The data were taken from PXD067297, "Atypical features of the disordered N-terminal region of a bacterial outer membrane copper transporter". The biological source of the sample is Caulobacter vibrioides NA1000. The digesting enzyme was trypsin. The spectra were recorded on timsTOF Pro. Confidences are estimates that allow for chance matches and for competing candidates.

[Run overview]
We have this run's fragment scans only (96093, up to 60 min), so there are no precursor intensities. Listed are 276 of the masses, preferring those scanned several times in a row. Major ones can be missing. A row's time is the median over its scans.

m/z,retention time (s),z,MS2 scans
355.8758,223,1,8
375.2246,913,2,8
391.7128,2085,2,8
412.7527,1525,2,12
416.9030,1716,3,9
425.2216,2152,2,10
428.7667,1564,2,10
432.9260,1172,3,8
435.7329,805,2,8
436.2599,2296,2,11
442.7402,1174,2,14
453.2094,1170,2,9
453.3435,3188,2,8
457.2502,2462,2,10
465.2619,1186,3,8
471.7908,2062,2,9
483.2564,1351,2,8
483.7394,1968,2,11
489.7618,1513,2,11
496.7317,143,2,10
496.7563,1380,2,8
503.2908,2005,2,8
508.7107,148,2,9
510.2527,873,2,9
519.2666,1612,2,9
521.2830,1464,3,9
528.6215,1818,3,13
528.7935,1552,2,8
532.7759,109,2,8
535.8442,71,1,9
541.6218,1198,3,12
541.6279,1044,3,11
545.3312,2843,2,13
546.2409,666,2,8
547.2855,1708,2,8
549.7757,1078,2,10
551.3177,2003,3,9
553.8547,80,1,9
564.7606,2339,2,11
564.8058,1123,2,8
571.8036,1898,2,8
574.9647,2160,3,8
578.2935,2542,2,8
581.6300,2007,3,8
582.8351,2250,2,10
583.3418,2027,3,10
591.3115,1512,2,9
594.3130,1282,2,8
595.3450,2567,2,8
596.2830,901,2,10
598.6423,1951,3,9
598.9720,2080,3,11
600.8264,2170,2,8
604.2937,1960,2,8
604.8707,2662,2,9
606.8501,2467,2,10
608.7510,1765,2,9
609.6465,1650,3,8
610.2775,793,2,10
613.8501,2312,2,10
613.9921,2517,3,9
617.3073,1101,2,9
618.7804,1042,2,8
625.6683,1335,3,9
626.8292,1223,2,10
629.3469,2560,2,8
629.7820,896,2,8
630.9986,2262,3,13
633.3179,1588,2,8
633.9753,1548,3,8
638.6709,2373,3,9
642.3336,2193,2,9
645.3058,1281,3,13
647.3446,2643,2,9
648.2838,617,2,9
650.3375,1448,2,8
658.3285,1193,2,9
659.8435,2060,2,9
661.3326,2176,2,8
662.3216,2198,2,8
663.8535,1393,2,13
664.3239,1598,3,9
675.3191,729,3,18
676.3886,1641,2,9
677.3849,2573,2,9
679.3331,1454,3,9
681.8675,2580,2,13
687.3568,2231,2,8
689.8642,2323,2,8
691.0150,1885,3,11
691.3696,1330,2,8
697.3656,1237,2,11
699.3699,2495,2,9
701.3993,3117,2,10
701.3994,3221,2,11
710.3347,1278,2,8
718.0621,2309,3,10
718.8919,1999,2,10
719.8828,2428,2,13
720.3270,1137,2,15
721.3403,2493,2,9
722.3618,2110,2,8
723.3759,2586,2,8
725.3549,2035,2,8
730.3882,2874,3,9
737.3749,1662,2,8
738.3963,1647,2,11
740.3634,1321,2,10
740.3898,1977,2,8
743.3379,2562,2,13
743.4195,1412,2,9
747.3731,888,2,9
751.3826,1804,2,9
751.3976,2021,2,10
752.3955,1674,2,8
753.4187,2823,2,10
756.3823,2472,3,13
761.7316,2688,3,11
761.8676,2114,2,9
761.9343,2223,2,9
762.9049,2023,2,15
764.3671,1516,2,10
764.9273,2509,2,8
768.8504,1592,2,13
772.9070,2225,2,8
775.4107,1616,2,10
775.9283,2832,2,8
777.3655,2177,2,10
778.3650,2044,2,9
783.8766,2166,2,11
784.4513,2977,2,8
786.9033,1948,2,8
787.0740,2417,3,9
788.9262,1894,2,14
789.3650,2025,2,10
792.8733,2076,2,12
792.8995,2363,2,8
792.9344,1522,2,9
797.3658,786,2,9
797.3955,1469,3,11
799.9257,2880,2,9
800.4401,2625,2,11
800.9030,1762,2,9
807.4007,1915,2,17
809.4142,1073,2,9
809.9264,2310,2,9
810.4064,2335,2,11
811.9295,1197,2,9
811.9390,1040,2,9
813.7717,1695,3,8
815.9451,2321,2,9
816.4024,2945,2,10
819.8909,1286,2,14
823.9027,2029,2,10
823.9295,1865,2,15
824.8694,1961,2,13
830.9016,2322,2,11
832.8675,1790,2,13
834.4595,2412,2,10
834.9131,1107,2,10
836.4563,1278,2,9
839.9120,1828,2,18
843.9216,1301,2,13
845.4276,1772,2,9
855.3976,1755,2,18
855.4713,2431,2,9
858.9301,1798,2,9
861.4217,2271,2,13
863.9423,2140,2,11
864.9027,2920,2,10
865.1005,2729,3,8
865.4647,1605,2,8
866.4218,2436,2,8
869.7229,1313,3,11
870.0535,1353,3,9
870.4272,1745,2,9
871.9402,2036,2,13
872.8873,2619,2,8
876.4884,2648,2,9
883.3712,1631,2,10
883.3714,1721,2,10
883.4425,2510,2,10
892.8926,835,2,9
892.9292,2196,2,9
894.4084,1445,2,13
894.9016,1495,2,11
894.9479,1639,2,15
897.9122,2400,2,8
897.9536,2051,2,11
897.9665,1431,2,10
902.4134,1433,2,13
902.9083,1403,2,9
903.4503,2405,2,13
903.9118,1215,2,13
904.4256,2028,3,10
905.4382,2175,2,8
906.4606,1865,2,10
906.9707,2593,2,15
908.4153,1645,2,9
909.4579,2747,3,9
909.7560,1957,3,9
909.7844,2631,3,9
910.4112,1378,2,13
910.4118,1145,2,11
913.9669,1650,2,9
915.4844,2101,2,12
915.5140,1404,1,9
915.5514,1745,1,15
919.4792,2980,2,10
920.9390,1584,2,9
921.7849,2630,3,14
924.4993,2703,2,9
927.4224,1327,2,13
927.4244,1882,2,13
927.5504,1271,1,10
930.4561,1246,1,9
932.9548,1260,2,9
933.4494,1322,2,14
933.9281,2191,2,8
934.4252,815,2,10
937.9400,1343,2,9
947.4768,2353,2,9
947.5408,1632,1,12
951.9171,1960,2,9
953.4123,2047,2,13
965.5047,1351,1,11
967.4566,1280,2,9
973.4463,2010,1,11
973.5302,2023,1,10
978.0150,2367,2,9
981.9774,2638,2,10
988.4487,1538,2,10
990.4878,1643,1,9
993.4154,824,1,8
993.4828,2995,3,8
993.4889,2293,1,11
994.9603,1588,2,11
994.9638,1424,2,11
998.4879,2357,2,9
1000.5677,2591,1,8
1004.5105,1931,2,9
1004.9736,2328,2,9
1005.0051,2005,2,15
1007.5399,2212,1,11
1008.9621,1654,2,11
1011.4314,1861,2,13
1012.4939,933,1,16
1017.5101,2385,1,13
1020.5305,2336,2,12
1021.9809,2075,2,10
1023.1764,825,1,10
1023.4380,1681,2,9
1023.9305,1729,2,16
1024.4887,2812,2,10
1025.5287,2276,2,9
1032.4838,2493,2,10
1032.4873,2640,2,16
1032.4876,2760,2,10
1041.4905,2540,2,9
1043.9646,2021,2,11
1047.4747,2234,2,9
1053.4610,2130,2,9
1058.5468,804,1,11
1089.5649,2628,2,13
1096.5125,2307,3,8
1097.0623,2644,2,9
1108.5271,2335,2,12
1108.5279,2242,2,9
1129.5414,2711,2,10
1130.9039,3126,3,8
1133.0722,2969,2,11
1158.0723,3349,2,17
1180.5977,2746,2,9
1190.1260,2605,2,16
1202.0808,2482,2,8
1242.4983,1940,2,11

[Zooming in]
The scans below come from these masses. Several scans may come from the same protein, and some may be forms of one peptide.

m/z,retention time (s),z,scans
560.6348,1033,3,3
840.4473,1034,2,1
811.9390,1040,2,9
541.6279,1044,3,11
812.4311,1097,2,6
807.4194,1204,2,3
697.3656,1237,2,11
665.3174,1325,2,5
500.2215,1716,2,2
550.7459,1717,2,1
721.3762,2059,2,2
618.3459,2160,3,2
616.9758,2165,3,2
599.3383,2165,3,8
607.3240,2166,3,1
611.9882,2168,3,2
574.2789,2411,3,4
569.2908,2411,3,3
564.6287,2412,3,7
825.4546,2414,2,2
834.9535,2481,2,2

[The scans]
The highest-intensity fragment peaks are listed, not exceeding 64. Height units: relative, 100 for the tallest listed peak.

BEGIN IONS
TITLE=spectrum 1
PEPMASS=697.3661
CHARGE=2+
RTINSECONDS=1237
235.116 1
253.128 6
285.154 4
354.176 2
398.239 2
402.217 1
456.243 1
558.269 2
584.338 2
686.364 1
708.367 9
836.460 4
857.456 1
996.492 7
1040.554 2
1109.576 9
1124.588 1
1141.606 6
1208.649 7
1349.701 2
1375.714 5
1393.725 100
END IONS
Best hit: GQVLC[Carbamidomethyl]KPGSITPH (0.99)
Source protein: Elongation factor Tu (tufA, Q99QM0)
Interpreted peaks: y(2)-H2O at 235.116, y(2) at 253.128, b(3) at 285.154, y(3) at 354.176, b(4) at 398.239, internal LC[Carbamidomethyl]K at 402.217, internal PGSIT at 456.243, b(5) at 558.269, b(6) at 686.364, y(7) at 708.367, y(8) at 836.460, y(9) at 996.492, b(10) at 1040.554, y(10) at 1109.576, b(11) at 1141.606, y(11) at 1208.649, parent at 1393.725

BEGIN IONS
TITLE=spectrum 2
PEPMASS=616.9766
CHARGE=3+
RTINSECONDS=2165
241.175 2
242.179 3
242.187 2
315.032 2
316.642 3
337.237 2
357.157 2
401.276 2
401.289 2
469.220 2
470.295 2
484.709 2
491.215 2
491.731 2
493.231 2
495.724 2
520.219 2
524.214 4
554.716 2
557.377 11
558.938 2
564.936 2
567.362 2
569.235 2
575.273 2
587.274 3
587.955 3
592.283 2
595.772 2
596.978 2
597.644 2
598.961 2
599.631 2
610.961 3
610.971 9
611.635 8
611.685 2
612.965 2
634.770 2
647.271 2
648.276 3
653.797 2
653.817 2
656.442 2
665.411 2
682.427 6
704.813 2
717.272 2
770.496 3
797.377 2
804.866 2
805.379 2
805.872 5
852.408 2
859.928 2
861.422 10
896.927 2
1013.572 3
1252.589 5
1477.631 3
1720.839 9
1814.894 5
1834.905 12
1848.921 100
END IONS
Best hit: KLLDQGQAGDNVGVLLR with an iron(III) ion in place of three protons (+52.911 Da); the site is not settled (0.40) or something unlisted (0.60)
Source protein: Elongation factor Tu (tufA, Q99QM0), if the peptide is right
Interpreted peaks: b(2) at 242.187, y(3) at 401.289, b(4) at 470.295, y(5) at 557.377, parent-H2O^3+ at 610.971, y(6) at 656.442, y(7) at 770.496, y(16)-NH3^2+ at 852.408, y(14)-NH3 at 1477.631, y(16) at 1720.839, parent at 1848.921

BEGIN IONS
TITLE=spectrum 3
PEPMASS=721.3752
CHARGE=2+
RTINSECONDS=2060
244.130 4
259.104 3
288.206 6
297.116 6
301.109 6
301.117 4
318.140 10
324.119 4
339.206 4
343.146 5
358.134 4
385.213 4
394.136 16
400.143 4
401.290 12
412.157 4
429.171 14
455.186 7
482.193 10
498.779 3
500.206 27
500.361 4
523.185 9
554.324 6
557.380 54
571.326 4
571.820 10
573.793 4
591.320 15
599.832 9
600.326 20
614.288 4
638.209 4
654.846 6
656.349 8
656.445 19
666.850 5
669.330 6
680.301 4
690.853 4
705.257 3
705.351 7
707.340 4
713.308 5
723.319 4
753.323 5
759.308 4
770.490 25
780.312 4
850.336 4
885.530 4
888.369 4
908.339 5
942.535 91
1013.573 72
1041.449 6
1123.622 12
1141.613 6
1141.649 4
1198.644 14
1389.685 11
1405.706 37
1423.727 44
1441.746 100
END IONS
Best hit: DQGQAGDNVGVLLR (0.99)
Source protein: Elongation factor Tu (tufA, Q99QM0)
Interpreted peaks: y(2) at 288.206, b(3) at 301.117, internal AGDN at 358.134, y(3) at 401.290, b(4) at 429.171, b(5)-H2O at 482.193, y(10)-NH3^2+ at 498.779, b(5) at 500.206, y(4) at 500.361, y(5) at 557.380, y(11)^2+ at 571.326, y(12)-NH3^2+ at 591.320, y(12)^2+ at 599.832, y(13)-H2O^2+ at 654.846, y(6) at 656.445, y(7) at 770.490, y(8) at 885.530, y(9) at 942.535, y(10) at 1013.573, b(11) at 1041.449, y(11)-H2O at 1123.622, y(11) at 1141.649, y(12) at 1198.644, parent at 1441.746

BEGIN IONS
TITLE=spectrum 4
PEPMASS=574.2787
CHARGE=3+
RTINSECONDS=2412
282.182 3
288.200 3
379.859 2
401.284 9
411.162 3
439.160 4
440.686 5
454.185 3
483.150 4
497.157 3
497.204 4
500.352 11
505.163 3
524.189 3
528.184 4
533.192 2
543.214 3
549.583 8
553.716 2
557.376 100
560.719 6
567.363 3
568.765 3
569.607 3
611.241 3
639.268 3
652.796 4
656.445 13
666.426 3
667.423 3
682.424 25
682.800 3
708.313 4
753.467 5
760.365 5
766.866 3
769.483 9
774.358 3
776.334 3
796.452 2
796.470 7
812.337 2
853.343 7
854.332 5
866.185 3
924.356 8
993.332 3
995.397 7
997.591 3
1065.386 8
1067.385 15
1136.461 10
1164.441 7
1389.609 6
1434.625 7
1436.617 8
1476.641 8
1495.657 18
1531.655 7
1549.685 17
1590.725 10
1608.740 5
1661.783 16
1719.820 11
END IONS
Best hit: LLDQGQAGDNVGVLLR and an iron(III) ion in place of three protons (+52.911 Da), position not fixed by the fragments (0.40) or something unlisted (0.60)
Source protein: Elongation factor Tu (tufA, Q99QM0), if the peptide is right
Interpreted peaks: y(2) at 288.200, y(3) at 401.284, y(4) at 500.352, b(4)-H2O at 505.163, y(5) at 557.376, y(6) at 656.445, y(7)-NH3 at 753.467, b(10) at 1065.386, b(11) at 1164.441, y(14)-H2O at 1476.641, y(15)-NH3 at 1590.725

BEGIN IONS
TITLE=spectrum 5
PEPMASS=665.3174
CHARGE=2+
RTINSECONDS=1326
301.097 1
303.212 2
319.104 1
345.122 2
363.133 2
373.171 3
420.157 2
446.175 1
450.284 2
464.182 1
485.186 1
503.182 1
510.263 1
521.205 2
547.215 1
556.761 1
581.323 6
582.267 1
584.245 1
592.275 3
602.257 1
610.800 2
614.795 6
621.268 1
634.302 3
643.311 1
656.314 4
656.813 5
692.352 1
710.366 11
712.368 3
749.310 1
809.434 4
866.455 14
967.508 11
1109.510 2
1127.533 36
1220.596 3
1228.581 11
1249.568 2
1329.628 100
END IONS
Best hit: TTC[Carbamidomethyl]TGVEMFRK (0.99)
Source protein: Elongation factor Tu (tufA, Q99QM0)
Interpreted peaks: y(2) at 303.212, b(3)-H2O at 345.122, b(3) at 363.133, internal TC[Carbamidomethyl]TG at 420.157, b(4)-H2O at 446.175, y(3) at 450.284, b(4) at 464.182, b(5) at 521.205, y(4) at 581.323, b(6)-H2O at 602.257, y(10)^2+ at 614.795, parent-H2O^2+ at 656.314, parent-H2O^2+ isotope at 656.813, y(5)-H2O at 692.352, y(5) at 710.366, b(7) at 749.310, y(6) at 809.434, y(7) at 866.455, y(8) at 967.508, y(9) at 1127.533, y(10) at 1228.581, parent at 1329.628

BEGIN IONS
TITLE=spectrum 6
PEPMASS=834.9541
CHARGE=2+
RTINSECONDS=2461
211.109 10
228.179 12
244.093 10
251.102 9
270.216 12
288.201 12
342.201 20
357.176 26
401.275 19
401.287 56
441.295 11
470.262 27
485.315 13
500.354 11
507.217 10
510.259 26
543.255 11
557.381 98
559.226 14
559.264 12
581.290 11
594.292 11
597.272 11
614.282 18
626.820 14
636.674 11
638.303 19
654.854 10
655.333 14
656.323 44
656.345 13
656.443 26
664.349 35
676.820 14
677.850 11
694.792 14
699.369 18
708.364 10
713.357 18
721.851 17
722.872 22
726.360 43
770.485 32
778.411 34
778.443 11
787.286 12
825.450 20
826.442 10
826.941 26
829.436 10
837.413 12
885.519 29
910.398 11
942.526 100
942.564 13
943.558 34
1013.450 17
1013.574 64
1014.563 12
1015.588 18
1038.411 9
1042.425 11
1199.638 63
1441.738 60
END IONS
Compared with scan 3, the neutral mass is about 227.16 Da heavier. Shared peaks include scan 3's y(3), y(4), y(5), y(6), y(7), y(8), y(9) and y(10). Moved by the same mass: that scan's b(4) to 656.323 (b(6) here).
Best hit: LLDQGQ[Deamidated]AGDNVGVLLR (0.65) or LLDQGQAGDNVGVLLR as its M+1 isotope (0.35)
Either deamidation, or the instrument picked a heavier isotope.
Source protein: Elongation factor Tu (tufA, Q99QM0)
Interpreted peaks (top candidate): internal DQ at 244.093, y(2) at 288.201, b(3) at 342.201, internal LDQ at 357.176, y(3) at 401.287, b(4) at 470.262, y(4) at 500.354, b(5)-NH3 at 510.259, y(5) at 557.381, b(6)-H2O at 638.303, b(6) at 656.323, y(6) at 656.443, y(13)^2+ at 664.349, y(14)-NH3^2+ at 713.357, y(7) at 770.485, y(15)^2+ at 778.411, parent-NH3^2+ at 826.442, y(8) at 885.519, y(9) at 942.526, b(10) at 1013.450, y(10) at 1013.574, y(12) at 1199.638

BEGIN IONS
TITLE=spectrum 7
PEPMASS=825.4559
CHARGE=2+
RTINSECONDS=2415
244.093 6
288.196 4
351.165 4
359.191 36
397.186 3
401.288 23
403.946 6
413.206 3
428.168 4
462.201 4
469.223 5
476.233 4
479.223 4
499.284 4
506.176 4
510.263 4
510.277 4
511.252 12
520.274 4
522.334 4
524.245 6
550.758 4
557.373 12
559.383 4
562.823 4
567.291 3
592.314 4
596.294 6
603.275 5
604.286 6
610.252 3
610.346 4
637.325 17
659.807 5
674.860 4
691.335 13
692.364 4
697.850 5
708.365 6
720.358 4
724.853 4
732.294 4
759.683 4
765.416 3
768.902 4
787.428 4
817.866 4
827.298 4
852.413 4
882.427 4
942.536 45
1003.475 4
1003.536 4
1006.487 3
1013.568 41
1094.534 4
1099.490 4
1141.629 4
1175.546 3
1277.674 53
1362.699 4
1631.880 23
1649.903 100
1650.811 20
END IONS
Best hit: LLD[Dehydrated]QGQAGDNVGVLLR (0.35) or something unlisted (0.65)
Source protein: Elongation factor Tu (tufA, Q99QM0), if the peptide is right
Interpreted peaks: internal AGD at 244.093, y(3) at 401.288, y(5) at 557.373, b(6) at 637.325, b(7)-NH3 at 691.335, b(7) at 708.365, y(15)^2+ at 768.902, y(9) at 942.536, y(10) at 1013.568, y(11) at 1141.629, b(14) at 1362.699

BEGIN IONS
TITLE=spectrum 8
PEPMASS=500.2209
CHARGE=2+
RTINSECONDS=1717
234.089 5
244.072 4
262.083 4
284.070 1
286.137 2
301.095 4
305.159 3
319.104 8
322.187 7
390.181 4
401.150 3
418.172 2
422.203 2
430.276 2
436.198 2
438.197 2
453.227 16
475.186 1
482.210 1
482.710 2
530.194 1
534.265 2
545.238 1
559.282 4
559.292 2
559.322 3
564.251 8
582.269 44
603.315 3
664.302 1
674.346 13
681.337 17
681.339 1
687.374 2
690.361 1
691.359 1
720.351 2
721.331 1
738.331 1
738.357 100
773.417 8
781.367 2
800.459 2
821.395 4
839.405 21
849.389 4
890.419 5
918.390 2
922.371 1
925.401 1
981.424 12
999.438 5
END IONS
Best hit: C[Carbamidomethyl]TGVEMFR (0.99)
Source protein: Elongation factor Tu (tufA, Q99QM0)
Interpreted peaks: a(2) at 234.089, b(2)-H2O at 244.072, b(2) at 262.083, internal GVE at 286.137, b(3)-H2O at 301.095, y(2)-NH3 at 305.159, b(3) at 319.104, y(2) at 322.187, a(4) at 390.181, b(4) at 418.172, y(3)-NH3 at 436.198, y(3) at 453.227, y(4)-H2O at 564.251, y(4) at 582.269, y(5)-NH3 at 664.302, y(5) at 681.339, y(6)-H2O at 720.351, y(6)-NH3 at 721.331, y(6) at 738.357, y(7)-H2O at 821.395, y(7) at 839.405, parent at 999.438

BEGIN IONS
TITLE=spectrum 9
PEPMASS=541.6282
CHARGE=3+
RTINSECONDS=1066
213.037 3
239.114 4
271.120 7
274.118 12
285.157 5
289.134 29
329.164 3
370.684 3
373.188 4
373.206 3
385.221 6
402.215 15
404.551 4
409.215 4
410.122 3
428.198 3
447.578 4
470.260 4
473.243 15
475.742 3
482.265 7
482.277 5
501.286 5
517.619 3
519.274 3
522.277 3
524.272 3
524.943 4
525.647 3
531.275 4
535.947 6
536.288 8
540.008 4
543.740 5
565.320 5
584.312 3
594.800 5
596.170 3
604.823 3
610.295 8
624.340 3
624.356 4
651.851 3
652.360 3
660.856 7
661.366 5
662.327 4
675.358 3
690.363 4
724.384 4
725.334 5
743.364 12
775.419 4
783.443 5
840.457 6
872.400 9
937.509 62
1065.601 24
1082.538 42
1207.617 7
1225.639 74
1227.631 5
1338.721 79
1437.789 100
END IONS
Against scan 1, the neutral mass is about 229.15 Da heavier. The peaks in common include that scan's b(3). Moved by the same mass: scan 1's y(2) to 482.277 (y(4) here), y(7) to 937.509 (y(9) here), y(8) to 1065.601 (y(10) here), y(9) to 1225.639 (y(11) here), y(10) to 1338.721 (y(12) here).
Best hit: GQVLC[Carbamidomethyl]KPGSITPHTK (0.99)
Source protein: Elongation factor Tu (tufA, Q99QM0)
Interpreted peaks: internal HT at 239.114, b(3) at 285.157, internal C[Carbamidomethyl]K at 289.134, internal VLC[Carbamidomethyl] at 373.188, y(3) at 385.221, internal LC[Carbamidomethyl]K at 402.215, y(4) at 482.277, internal VLC[Carbamidomethyl]K at 501.286, parent-NH3^3+ at 535.947, y(12)-H2O^2+ at 660.856, y(7) at 783.443, y(8) at 840.457, y(9) at 937.509, y(10) at 1065.601, y(11)-H2O at 1207.617, y(11) at 1225.639, y(12) at 1338.721, y(13) at 1437.789

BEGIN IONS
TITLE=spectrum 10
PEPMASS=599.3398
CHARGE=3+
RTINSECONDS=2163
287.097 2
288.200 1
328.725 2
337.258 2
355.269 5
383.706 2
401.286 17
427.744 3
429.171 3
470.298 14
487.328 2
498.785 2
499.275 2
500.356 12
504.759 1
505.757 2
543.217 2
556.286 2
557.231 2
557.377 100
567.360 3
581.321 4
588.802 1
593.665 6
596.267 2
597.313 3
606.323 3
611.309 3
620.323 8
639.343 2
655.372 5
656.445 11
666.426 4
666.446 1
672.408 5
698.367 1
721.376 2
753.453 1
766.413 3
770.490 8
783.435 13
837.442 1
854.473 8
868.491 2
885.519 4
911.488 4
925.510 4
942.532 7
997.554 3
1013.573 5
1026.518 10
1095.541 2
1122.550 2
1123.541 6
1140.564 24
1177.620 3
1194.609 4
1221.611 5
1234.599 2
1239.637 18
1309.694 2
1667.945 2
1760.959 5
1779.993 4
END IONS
Against scan 3, this peptide measures about 354.26 Da heavier. The peaks in common include scan 3's y(3), y(4), y(5), y(6), y(7), y(8), y(9) and y(10). Moved by the same mass: scan 3's b(3) to 655.372 (b(6) here), b(4) to 783.435 (b(7) here), b(5) to 854.473 (b(8) here).
Best hit: KLLDQGQAGDNVGVLLR (0.99)
Source protein: Elongation factor Tu (tufA, Q99QM0)
Interpreted peaks: internal GDN at 287.097, y(2) at 288.200, y(6)^2+ at 328.725, b(3)-H2O at 337.258, b(3) at 355.269, b(7)-NH3^2+ at 383.706, y(3) at 401.286, b(8)^2+ at 427.744, internal DQGQ at 429.171, b(4) at 470.298, y(10)-NH3^2+ at 498.785, y(4) at 500.356, b(10)-H2O^2+ at 504.759, y(5) at 557.377, b(5)-NH3 at 581.321, parent-NH3^3+ at 593.665, b(12)-H2O^2+ at 611.309, b(12)^2+ at 620.323, b(6) at 655.372, y(6) at 656.445, b(14)^2+ at 698.367, y(14)^2+ at 721.376, y(7)-NH3 at 753.453, b(7)-NH3 at 766.413, y(7) at 770.490, b(7) at 783.435, b(8)-NH3 at 837.442, b(8) at 854.473, y(8)-NH3 at 868.491, y(8) at 885.519, b(9) at 911.488, y(9)-NH3 at 925.510, y(9) at 942.532, y(10) at 1013.573, b(10) at 1026.518, b(11)-H2O at 1122.550, b(11)-NH3 at 1123.541, b(11) at 1140.564, b(12)-H2O at 1221.611, b(12) at 1239.637, y(13)-NH3 at 1309.694

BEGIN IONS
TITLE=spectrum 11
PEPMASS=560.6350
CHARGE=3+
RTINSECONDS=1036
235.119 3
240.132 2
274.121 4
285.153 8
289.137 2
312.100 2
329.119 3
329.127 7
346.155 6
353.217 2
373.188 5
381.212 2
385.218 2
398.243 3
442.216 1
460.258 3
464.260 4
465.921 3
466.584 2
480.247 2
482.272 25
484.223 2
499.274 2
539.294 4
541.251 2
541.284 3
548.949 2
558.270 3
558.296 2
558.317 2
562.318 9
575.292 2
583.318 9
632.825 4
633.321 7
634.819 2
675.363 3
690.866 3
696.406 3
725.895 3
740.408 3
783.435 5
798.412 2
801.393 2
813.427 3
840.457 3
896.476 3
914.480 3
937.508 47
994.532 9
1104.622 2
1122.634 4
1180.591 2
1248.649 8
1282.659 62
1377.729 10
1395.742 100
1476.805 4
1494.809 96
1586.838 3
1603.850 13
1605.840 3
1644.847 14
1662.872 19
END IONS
Relative to scan 9, this peptide measures about 57.02 Da heavier. Recurring here: that scan's b(3), y(3), y(4), y(7), y(8) and y(9). Shifted by that mass: that scan's y(10) to 1122.634, y(11) to 1282.659, y(12) to 1395.742, y(13) to 1494.809.
Best hit: GQVLC[Carbamidomethyl]K[Carbamidomethyl]PGSITPHTK (0.75) or something unlisted (0.25)
Source protein: Elongation factor Tu (tufA, Q99QM0), if the peptide is right
Interpreted peaks: internal PH at 235.119, internal LC[Carbamidomethyl] at 274.121, b(3) at 285.153, internal C[Carbamidomethyl]K[Carbamidomethyl] at 346.155, internal VLC[Carbamidomethyl] at 373.188, b(4)-NH3 at 381.212, y(3) at 385.218, b(4) at 398.243, y(9)-H2O^2+ at 460.258, y(4)-H2O at 464.260, y(12)^3+ at 465.921, y(4) at 482.272, b(5) at 558.270, y(5) at 583.318, y(11)-H2O^2+ at 632.825, y(11)-NH3^2+ at 633.321, y(6) at 696.406, y(7) at 783.435, y(8) at 840.457, y(9) at 937.508, y(10)-H2O at 1104.622, y(10) at 1122.634, y(11) at 1282.659, y(12)-H2O at 1377.729, y(12) at 1395.742, y(13)-H2O at 1476.805, y(13) at 1494.809, y(14)-NH3 at 1605.840

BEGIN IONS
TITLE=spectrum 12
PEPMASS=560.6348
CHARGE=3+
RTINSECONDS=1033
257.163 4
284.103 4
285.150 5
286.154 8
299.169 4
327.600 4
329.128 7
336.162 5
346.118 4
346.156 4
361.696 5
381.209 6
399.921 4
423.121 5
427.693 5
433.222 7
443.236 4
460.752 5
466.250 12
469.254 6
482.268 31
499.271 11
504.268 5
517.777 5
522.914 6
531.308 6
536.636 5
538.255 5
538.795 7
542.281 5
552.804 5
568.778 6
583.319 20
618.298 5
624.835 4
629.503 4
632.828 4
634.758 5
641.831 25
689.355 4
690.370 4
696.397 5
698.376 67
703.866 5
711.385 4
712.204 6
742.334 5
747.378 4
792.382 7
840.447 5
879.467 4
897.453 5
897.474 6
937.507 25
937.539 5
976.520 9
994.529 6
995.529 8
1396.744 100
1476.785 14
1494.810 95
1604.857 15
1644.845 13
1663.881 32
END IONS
Compared with scan 9, the neutral mass is about 57.02 Da heavier. The peaks in common include that scan's b(3), y(4) and y(9). Moved by the same mass: that scan's y(13) to 1494.810.
Best hit: GQVLC[Carbamidomethyl]K[Carbamidomethyl]PGSITPHTK (0.75) or something unlisted (0.25)
Source protein: Elongation factor Tu (tufA, Q99QM0), if the peptide is right
Interpreted peaks: a(3) at 257.163, b(3) at 285.150, internal C[Carbamidomethyl]K[Carbamidomethyl] at 346.156, b(4)-NH3 at 381.209, y(9)-NH3^2+ at 460.752, y(9)^2+ at 469.254, y(4) at 482.268, y(10)-H2O^2+ at 552.804, y(5) at 583.319, y(11)-H2O^2+ at 632.828, y(11)^2+ at 641.831, y(12)-H2O^2+ at 689.355, y(6) at 696.397, y(12)^2+ at 698.376, b(7) at 840.447, b(8)-H2O at 879.467, b(8) at 897.453, y(9) at 937.507, y(13)-H2O at 1476.785, y(13) at 1494.810, y(14)-H2O at 1604.857

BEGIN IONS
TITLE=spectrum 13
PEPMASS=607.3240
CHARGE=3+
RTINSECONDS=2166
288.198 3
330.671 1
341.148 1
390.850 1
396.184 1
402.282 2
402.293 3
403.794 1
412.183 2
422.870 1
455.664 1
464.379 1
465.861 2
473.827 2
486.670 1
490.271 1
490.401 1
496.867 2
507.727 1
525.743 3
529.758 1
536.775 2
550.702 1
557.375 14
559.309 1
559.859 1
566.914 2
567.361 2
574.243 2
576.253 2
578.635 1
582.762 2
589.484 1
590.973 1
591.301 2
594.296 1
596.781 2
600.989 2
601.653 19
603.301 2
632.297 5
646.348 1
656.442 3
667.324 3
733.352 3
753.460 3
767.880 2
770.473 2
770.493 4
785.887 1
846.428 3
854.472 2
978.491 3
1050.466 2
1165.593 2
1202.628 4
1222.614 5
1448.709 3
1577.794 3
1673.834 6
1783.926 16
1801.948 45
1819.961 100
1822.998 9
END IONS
Relative to scan 10, the neutral mass is about 23.95 Da heavier. The peaks in common include that scan's b(8), y(2), y(5), y(6) and y(7). Moved by the same mass, divided by the ion's charge: that scan's b(10) to 1050.466, b(12)^2+ to 632.297, y(14)^2+ to 733.352.
Best hit: KLLDQGQAGDNVGVLLR and an aluminium ion in place of three protons (+23.958 Da), position not fixed by the fragments (0.90)
Source protein: Elongation factor Tu (tufA, Q99QM0)
Interpreted peaks: y(2) at 288.198, b(10)^2+ at 525.743, y(5) at 557.375, b(11)-NH3^2+ at 574.243, b(11)^2+ at 582.762, parent-NH3^3+ at 601.653, y(12)-NH3^2+ at 603.301, b(12)^2+ at 632.297, y(6) at 656.442, y(13)-NH3^2+ at 667.324, y(14)^2+ at 733.352, y(7)-NH3 at 753.460, y(7) at 770.493, y(16)^2+ at 846.428, b(8) at 854.472, b(10) at 1050.466, y(11) at 1165.593, y(12) at 1222.614, y(16)-H2O at 1673.834, parent at 1819.961

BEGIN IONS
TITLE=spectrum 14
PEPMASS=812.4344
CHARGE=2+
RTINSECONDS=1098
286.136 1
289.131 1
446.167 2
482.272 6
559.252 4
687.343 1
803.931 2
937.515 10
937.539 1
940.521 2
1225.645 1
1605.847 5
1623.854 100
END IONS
Relative to scan 9, this peptide measures about 0.99 Da heavier. Recurring here: that scan's y(4), y(9) and y(11).
Best hit: GQ[Deamidated]VLC[Carbamidomethyl]KPGSITPHTK (0.85) or something unlisted (0.15)
Source protein: Elongation factor Tu (tufA, Q99QM0)
Interpreted peaks: b(3) at 286.136, y(4) at 482.272, b(5) at 559.252, b(6) at 687.343, parent-NH3^2+ at 803.931, y(9) at 937.515, y(11) at 1225.645, parent at 1623.854

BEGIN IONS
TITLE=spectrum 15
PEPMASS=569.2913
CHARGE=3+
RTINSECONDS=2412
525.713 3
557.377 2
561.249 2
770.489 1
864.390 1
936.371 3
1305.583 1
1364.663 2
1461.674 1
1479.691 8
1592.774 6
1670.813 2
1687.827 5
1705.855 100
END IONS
Best hit: LLDQGQAGDNVGVLLR and a potassium ion in place of a proton (+37.956 Da), position not fixed by the fragments (0.40) or something unlisted (0.60)
Source protein: Elongation factor Tu (tufA, Q99QM0), if the peptide is right
Interpreted peaks: y(5) at 557.377, y(7) at 770.489, b(9) at 936.371, b(13) at 1305.583, y(13) at 1364.663, y(14)-H2O at 1461.674, y(14) at 1479.691, y(15) at 1592.774, parent at 1705.855

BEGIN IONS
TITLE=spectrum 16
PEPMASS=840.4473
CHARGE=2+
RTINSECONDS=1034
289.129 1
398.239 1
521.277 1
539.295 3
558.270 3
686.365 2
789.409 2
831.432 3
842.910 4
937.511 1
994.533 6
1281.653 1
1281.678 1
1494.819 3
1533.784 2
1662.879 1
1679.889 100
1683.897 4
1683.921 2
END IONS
Best hit: GQVLC[Carbamidomethyl]KPGSITPH[Carbamidomethyl]TK (0.35) or something unlisted (0.65)
Source protein: Elongation factor Tu (tufA, Q99QM0), if the peptide is right
Interpreted peaks: b(4) at 398.239, y(4) at 539.295, b(5) at 558.270, b(6) at 686.365, y(9) at 994.533, y(13) at 1494.819, b(14) at 1533.784, parent at 1679.889

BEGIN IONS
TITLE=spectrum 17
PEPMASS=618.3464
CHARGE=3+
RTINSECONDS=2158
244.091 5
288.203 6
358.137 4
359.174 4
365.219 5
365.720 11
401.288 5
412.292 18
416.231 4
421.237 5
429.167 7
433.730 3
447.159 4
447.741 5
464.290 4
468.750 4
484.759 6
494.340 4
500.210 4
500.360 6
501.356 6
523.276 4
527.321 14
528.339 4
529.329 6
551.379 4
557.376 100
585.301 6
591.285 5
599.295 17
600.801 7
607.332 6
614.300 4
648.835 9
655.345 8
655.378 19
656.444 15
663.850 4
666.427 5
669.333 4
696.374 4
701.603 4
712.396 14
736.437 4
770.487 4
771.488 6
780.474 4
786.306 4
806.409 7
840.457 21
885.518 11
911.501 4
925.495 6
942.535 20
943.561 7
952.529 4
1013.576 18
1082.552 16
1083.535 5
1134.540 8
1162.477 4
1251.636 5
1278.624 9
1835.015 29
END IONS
Relative to scan 10, this peptide measures about 57.02 Da heavier. Recurring here: scan 10's y(3), y(4), y(5), y(6), y(7), y(8), y(9) and y(10). Shifted by that mass: scan 10's b(3) to 412.292, b(4) to 527.321, b(6) to 712.396, b(7) to 840.457, b(8) to 911.501.
Best hit: K[Carbamidomethyl]LLDQGQAGDNVGVLLR (0.65) or [Carbamidomethyl]-KLLDQGQAGDNVGVLLR (0.10) or something unlisted (0.25)
The peaks do not settle the modification site.
Source protein: Elongation factor Tu (tufA, Q99QM0), if the peptide is right
Interpreted peaks (top candidate): internal DQ at 244.091, y(2) at 288.203, internal AGDN at 358.137, y(3) at 401.288, b(3) at 412.292, b(8)-NH3^2+ at 447.741, b(9)^2+ at 484.759, y(4) at 500.360, b(4) at 527.321, y(5) at 557.376, b(11)^2+ at 599.295, b(12)^2+ at 648.835, y(13)-NH3^2+ at 655.345, b(5) at 655.378, y(6) at 656.444, y(13)^2+ at 663.850, b(6) at 712.396, y(7) at 770.487, b(7) at 840.457, y(8) at 885.518, b(8) at 911.501, y(9)-NH3 at 925.495, y(9) at 942.535, y(10) at 1013.576, b(10) at 1083.535, b(12)-H2O at 1278.624

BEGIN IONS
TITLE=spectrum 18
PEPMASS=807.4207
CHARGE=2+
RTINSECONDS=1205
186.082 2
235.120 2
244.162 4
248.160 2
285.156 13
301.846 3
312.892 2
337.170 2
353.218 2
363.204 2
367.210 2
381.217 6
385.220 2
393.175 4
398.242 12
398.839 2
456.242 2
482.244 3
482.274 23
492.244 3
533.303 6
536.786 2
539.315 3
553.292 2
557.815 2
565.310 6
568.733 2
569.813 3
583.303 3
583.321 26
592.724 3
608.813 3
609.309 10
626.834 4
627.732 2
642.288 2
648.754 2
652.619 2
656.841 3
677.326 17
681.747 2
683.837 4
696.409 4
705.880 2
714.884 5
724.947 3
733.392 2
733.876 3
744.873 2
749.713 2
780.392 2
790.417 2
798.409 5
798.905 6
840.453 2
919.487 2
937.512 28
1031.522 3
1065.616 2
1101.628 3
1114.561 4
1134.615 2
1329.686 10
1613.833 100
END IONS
Against scan 9, the neutral mass is about 9.04 Da lighter. Shared peaks include scan 9's b(3), y(3), y(4), y(8), y(9) and y(10). Shifted by that mass: scan 9's y(12) to 1329.686.
Best hit: GQVLC[Trioxidation]KPGSITPHTK (0.90)
Source protein: Elongation factor Tu (tufA, Q99QM0)
Interpreted peaks: internal PH at 235.120, y(2) at 248.160, b(3) at 285.156, y(3)-H2O at 367.210, b(4)-NH3 at 381.217, y(3) at 385.220, b(4) at 398.242, y(4) at 482.274, y(10)^2+ at 533.303, y(5)-H2O at 565.310, y(5) at 583.321, y(11)^2+ at 608.813, y(12)-NH3^2+ at 656.841, b(6) at 677.326, b(13)^2+ at 683.837, y(6) at 696.409, y(13)-H2O^2+ at 705.880, y(13)^2+ at 714.884, parent-H2O^2+ at 798.409, parent-NH3^2+ at 798.905, y(8) at 840.453, y(9)-H2O at 919.487, y(9) at 937.512, b(10) at 1031.522, y(10) at 1065.616, b(11)-H2O at 1114.561, y(12) at 1329.686, parent at 1613.833

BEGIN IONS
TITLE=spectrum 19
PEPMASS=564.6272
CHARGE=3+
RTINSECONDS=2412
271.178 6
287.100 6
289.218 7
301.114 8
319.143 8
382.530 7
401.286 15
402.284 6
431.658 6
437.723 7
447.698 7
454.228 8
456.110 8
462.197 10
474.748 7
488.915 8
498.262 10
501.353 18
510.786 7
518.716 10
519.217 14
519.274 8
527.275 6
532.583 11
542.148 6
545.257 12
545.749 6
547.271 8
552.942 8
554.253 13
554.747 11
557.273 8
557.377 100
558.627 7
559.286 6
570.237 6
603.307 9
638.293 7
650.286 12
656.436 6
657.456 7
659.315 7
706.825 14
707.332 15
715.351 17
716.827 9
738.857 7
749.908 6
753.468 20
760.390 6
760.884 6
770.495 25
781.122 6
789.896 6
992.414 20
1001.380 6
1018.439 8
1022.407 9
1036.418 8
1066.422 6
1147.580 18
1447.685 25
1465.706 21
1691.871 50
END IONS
Against scan 13, the neutral mass is about 128.09 Da lighter. Shared peaks include scan 13's y(5), y(6) and y(7).
Best hit: LLDQGQAGDNVGVLLR with an aluminium ion in place of three protons (+23.958 Da) (unlocalised) (0.90)
Source protein: Elongation factor Tu (tufA, Q99QM0)
Interpreted peaks: y(2)-NH3 at 271.178, internal DQG at 301.114, y(3) at 401.286, y(9)-H2O^2+ at 474.748, y(10)^2+ at 519.274, b(5) at 527.275, y(5) at 557.377, parent-H2O^3+ at 558.627, y(12)-NH3^2+ at 603.307, y(6) at 656.436, y(7)-NH3 at 753.468, y(7) at 770.495, y(15)^2+ at 789.896, b(10) at 1036.418, y(11)-H2O at 1147.580, y(14)-H2O at 1447.685, y(14) at 1465.706, parent at 1691.871

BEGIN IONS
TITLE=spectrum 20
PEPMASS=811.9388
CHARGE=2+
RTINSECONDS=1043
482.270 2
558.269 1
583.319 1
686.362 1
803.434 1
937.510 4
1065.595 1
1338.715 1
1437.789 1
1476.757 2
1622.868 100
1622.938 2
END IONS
The same neutral mass as scan 9, in a different charge state and at about the same time. Recurring here: that scan's y(4), y(9), y(10), y(12) and y(13).
Best hit: GQVLC[Carbamidomethyl]KPGSITPHTK (0.90)
Source protein: Elongation factor Tu (tufA, Q99QM0)
Interpreted peaks: y(4) at 482.270, b(5) at 558.269, y(5) at 583.319, b(6) at 686.362, y(9) at 937.510, y(10) at 1065.595, y(12) at 1338.715, y(13) at 1437.789, b(14) at 1476.757, parent at 1622.868

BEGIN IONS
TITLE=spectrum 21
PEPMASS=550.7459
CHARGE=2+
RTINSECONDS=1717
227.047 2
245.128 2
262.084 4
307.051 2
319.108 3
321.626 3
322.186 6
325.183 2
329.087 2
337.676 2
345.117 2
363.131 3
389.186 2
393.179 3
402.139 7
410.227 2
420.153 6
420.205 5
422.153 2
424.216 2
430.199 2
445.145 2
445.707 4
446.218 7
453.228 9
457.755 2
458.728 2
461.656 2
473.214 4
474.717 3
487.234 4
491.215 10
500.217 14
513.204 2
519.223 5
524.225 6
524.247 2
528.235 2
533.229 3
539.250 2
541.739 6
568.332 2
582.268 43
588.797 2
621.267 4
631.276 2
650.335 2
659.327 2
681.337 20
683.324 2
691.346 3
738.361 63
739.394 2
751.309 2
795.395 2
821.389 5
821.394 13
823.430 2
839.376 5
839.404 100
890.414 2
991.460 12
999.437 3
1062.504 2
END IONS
Relative to scan 8, this peptide measures about 101.05 Da heavier. Shared peaks include that scan's y(2), y(3), y(4), y(5), y(6) and y(7). Shifted by that mass: scan 8's b(2) to 363.131 (b(3) here), b(3) to 420.153 (b(4) here), b(4) to 519.223 (b(5) here).
Best hit: TC[Carbamidomethyl]TGVEMFR (0.99)
Source protein: Elongation factor Tu (tufA, Q99QM0)
Interpreted peaks: b(2) at 262.084, internal C[Carbamidomethyl]TG at 319.108, y(2) at 322.186, b(3)-H2O at 345.117, b(3) at 363.131, b(4)-H2O at 402.139, b(4) at 420.153, y(7)^2+ at 420.205, y(3) at 453.228, y(8)-H2O^2+ at 491.215, y(8)^2+ at 500.217, b(5) at 519.223, parent-H2O^2+ at 541.739, y(4) at 582.268, y(5) at 681.337, y(6) at 738.361, y(7)-H2O at 821.394, y(7) at 839.404, y(8) at 999.437

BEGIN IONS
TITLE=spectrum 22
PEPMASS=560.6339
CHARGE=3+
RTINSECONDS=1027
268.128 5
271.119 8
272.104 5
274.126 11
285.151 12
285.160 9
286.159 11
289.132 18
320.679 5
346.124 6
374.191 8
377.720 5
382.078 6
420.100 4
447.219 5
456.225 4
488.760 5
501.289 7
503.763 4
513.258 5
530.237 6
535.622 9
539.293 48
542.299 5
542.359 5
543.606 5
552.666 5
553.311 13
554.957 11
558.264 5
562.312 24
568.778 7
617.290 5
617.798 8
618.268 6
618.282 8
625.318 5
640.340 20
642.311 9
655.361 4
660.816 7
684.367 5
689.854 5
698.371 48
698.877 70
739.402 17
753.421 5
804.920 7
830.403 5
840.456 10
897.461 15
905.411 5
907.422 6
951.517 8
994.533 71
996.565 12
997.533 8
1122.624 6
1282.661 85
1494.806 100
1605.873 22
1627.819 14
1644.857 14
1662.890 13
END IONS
Relative to scan 20, this peptide measures about 57.02 Da heavier. Shared peaks include scan 20's b(5). Shifted by that mass: that scan's y(4) to 539.293, y(5) to 640.340, y(9) to 994.533, y(10) to 1122.624, y(13) to 1494.806.
Best hit: GQVLC[Carbamidomethyl]KPGSITPH[Carbamidomethyl]TK (0.65) or GQVLC[Carbamidomethyl]KPGSITPHTK[Carbamidomethyl] (0.10) or something unlisted (0.25)
The peaks do not settle the modification site.
Source protein: Elongation factor Tu (tufA, Q99QM0), if the peptide is right
Interpreted peaks (top candidate): b(3)-NH3 at 268.128, b(3) at 285.160, internal C[Carbamidomethyl]K at 289.132, y(5)^2+ at 320.679, y(9)-H2O^2+ at 488.760, y(4) at 539.293, y(10)-NH3^2+ at 553.311, parent-NH3^3+ at 554.957, b(5) at 558.264, y(5) at 640.340, y(12)-NH3^2+ at 689.854, y(12)^2+ at 698.371, y(12)^2+ isotope at 698.877, y(13)-NH3^2+ at 739.402, y(6) at 753.421, b(8) at 840.456, y(9) at 994.533, y(10) at 1122.624, y(11) at 1282.661, y(13) at 1494.806, y(14)-NH3 at 1605.873

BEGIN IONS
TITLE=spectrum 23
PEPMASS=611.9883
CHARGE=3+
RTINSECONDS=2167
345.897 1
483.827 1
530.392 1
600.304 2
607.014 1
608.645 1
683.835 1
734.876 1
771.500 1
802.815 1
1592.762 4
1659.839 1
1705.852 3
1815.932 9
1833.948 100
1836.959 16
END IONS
Best hit: KLLDQGQAGDNVGVLLR and a calcium ion in place of two protons (+37.947 Da), position not fixed by the fragments (0.35) or something unlisted (0.65)
Source protein: Elongation factor Tu (tufA, Q99QM0), if the peptide is right
Interpreted peaks: y(15) at 1592.762, b(16) at 1659.839, y(16) at 1705.852, parent at 1833.948

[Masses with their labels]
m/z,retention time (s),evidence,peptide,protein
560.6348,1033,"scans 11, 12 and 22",GQVLC[Carbamidomethyl]K[Carbamidomethyl]PGSITPHTK (uncertain),"tufA, if the peptide is right"
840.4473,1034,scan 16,GQVLC[Carbamidomethyl]KPGSITPH[Carbamidomethyl]TK (only a guess),"tufA, if the peptide is right"
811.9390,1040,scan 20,GQVLC[Carbamidomethyl]KPGSITPHTK,tufA
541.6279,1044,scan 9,GQVLC[Carbamidomethyl]KPGSITPHTK,tufA
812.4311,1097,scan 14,GQ[Deamidated]VLC[Carbamidomethyl]KPGSITPHTK,tufA
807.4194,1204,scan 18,GQVLC[Trioxidation]KPGSITPHTK,tufA
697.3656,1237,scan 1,GQVLC[Carbamidomethyl]KPGSITPH,tufA
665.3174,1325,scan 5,TTC[Carbamidomethyl]TGVEMFRK,tufA
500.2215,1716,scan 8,C[Carbamidomethyl]TGVEMFR,tufA
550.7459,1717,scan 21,TC[Carbamidomethyl]TGVEMFR,tufA
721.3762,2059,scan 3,DQGQAGDNVGVLLR,tufA
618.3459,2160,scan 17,K[Carbamidomethyl]LLDQGQAGDNVGVLLR (uncertain),"tufA, if the peptide is right"
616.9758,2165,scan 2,"KLLDQGQAGDNVGVLLR and an iron(III) ion in place of three protons (+52.911 Da), position not fixed by the fragments (only a guess)","tufA, if the peptide is right"
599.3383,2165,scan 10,KLLDQGQAGDNVGVLLR,tufA
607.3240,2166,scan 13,"KLLDQGQAGDNVGVLLR and an aluminium ion in place of three protons (+23.958 Da), position not fixed by the fragments",tufA
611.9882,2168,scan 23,"KLLDQGQAGDNVGVLLR and a calcium ion in place of two protons (+37.947 Da), position not fixed by the fragments (only a guess)","tufA, if the peptide is right"
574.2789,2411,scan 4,LLDQGQAGDNVGVLLR + an iron(III) ion in place of three protons (+52.911 Da) (site open) (only a guess),"tufA, if the peptide is right"
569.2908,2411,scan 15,LLDQGQAGDNVGVLLR + a potassium ion in place of a proton (+37.956 Da) (site open) (only a guess),"tufA, if the peptide is right"
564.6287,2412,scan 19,"LLDQGQAGDNVGVLLR plus an aluminium ion in place of three protons (+23.958 Da), site not determined",tufA
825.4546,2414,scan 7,LLD[Dehydrated]QGQAGDNVGVLLR (only a guess),"tufA, if the peptide is right"
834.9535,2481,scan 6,LLDQGQ[Deamidated]AGDNVGVLLR (uncertain),tufA

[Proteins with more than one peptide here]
- Scans 1, 3, 5, 6, 8, 9, 10, 13, 14, 18, 19, 20 and 21: 8 peptides of Elongation factor Tu (tufA, Q99QM0). These scans cover residues 256-282 and 292-306 of its 396 residues. Scans 2, 4, 7, 11, 12, 15, 16, 17, 22 and 23 may belong here too.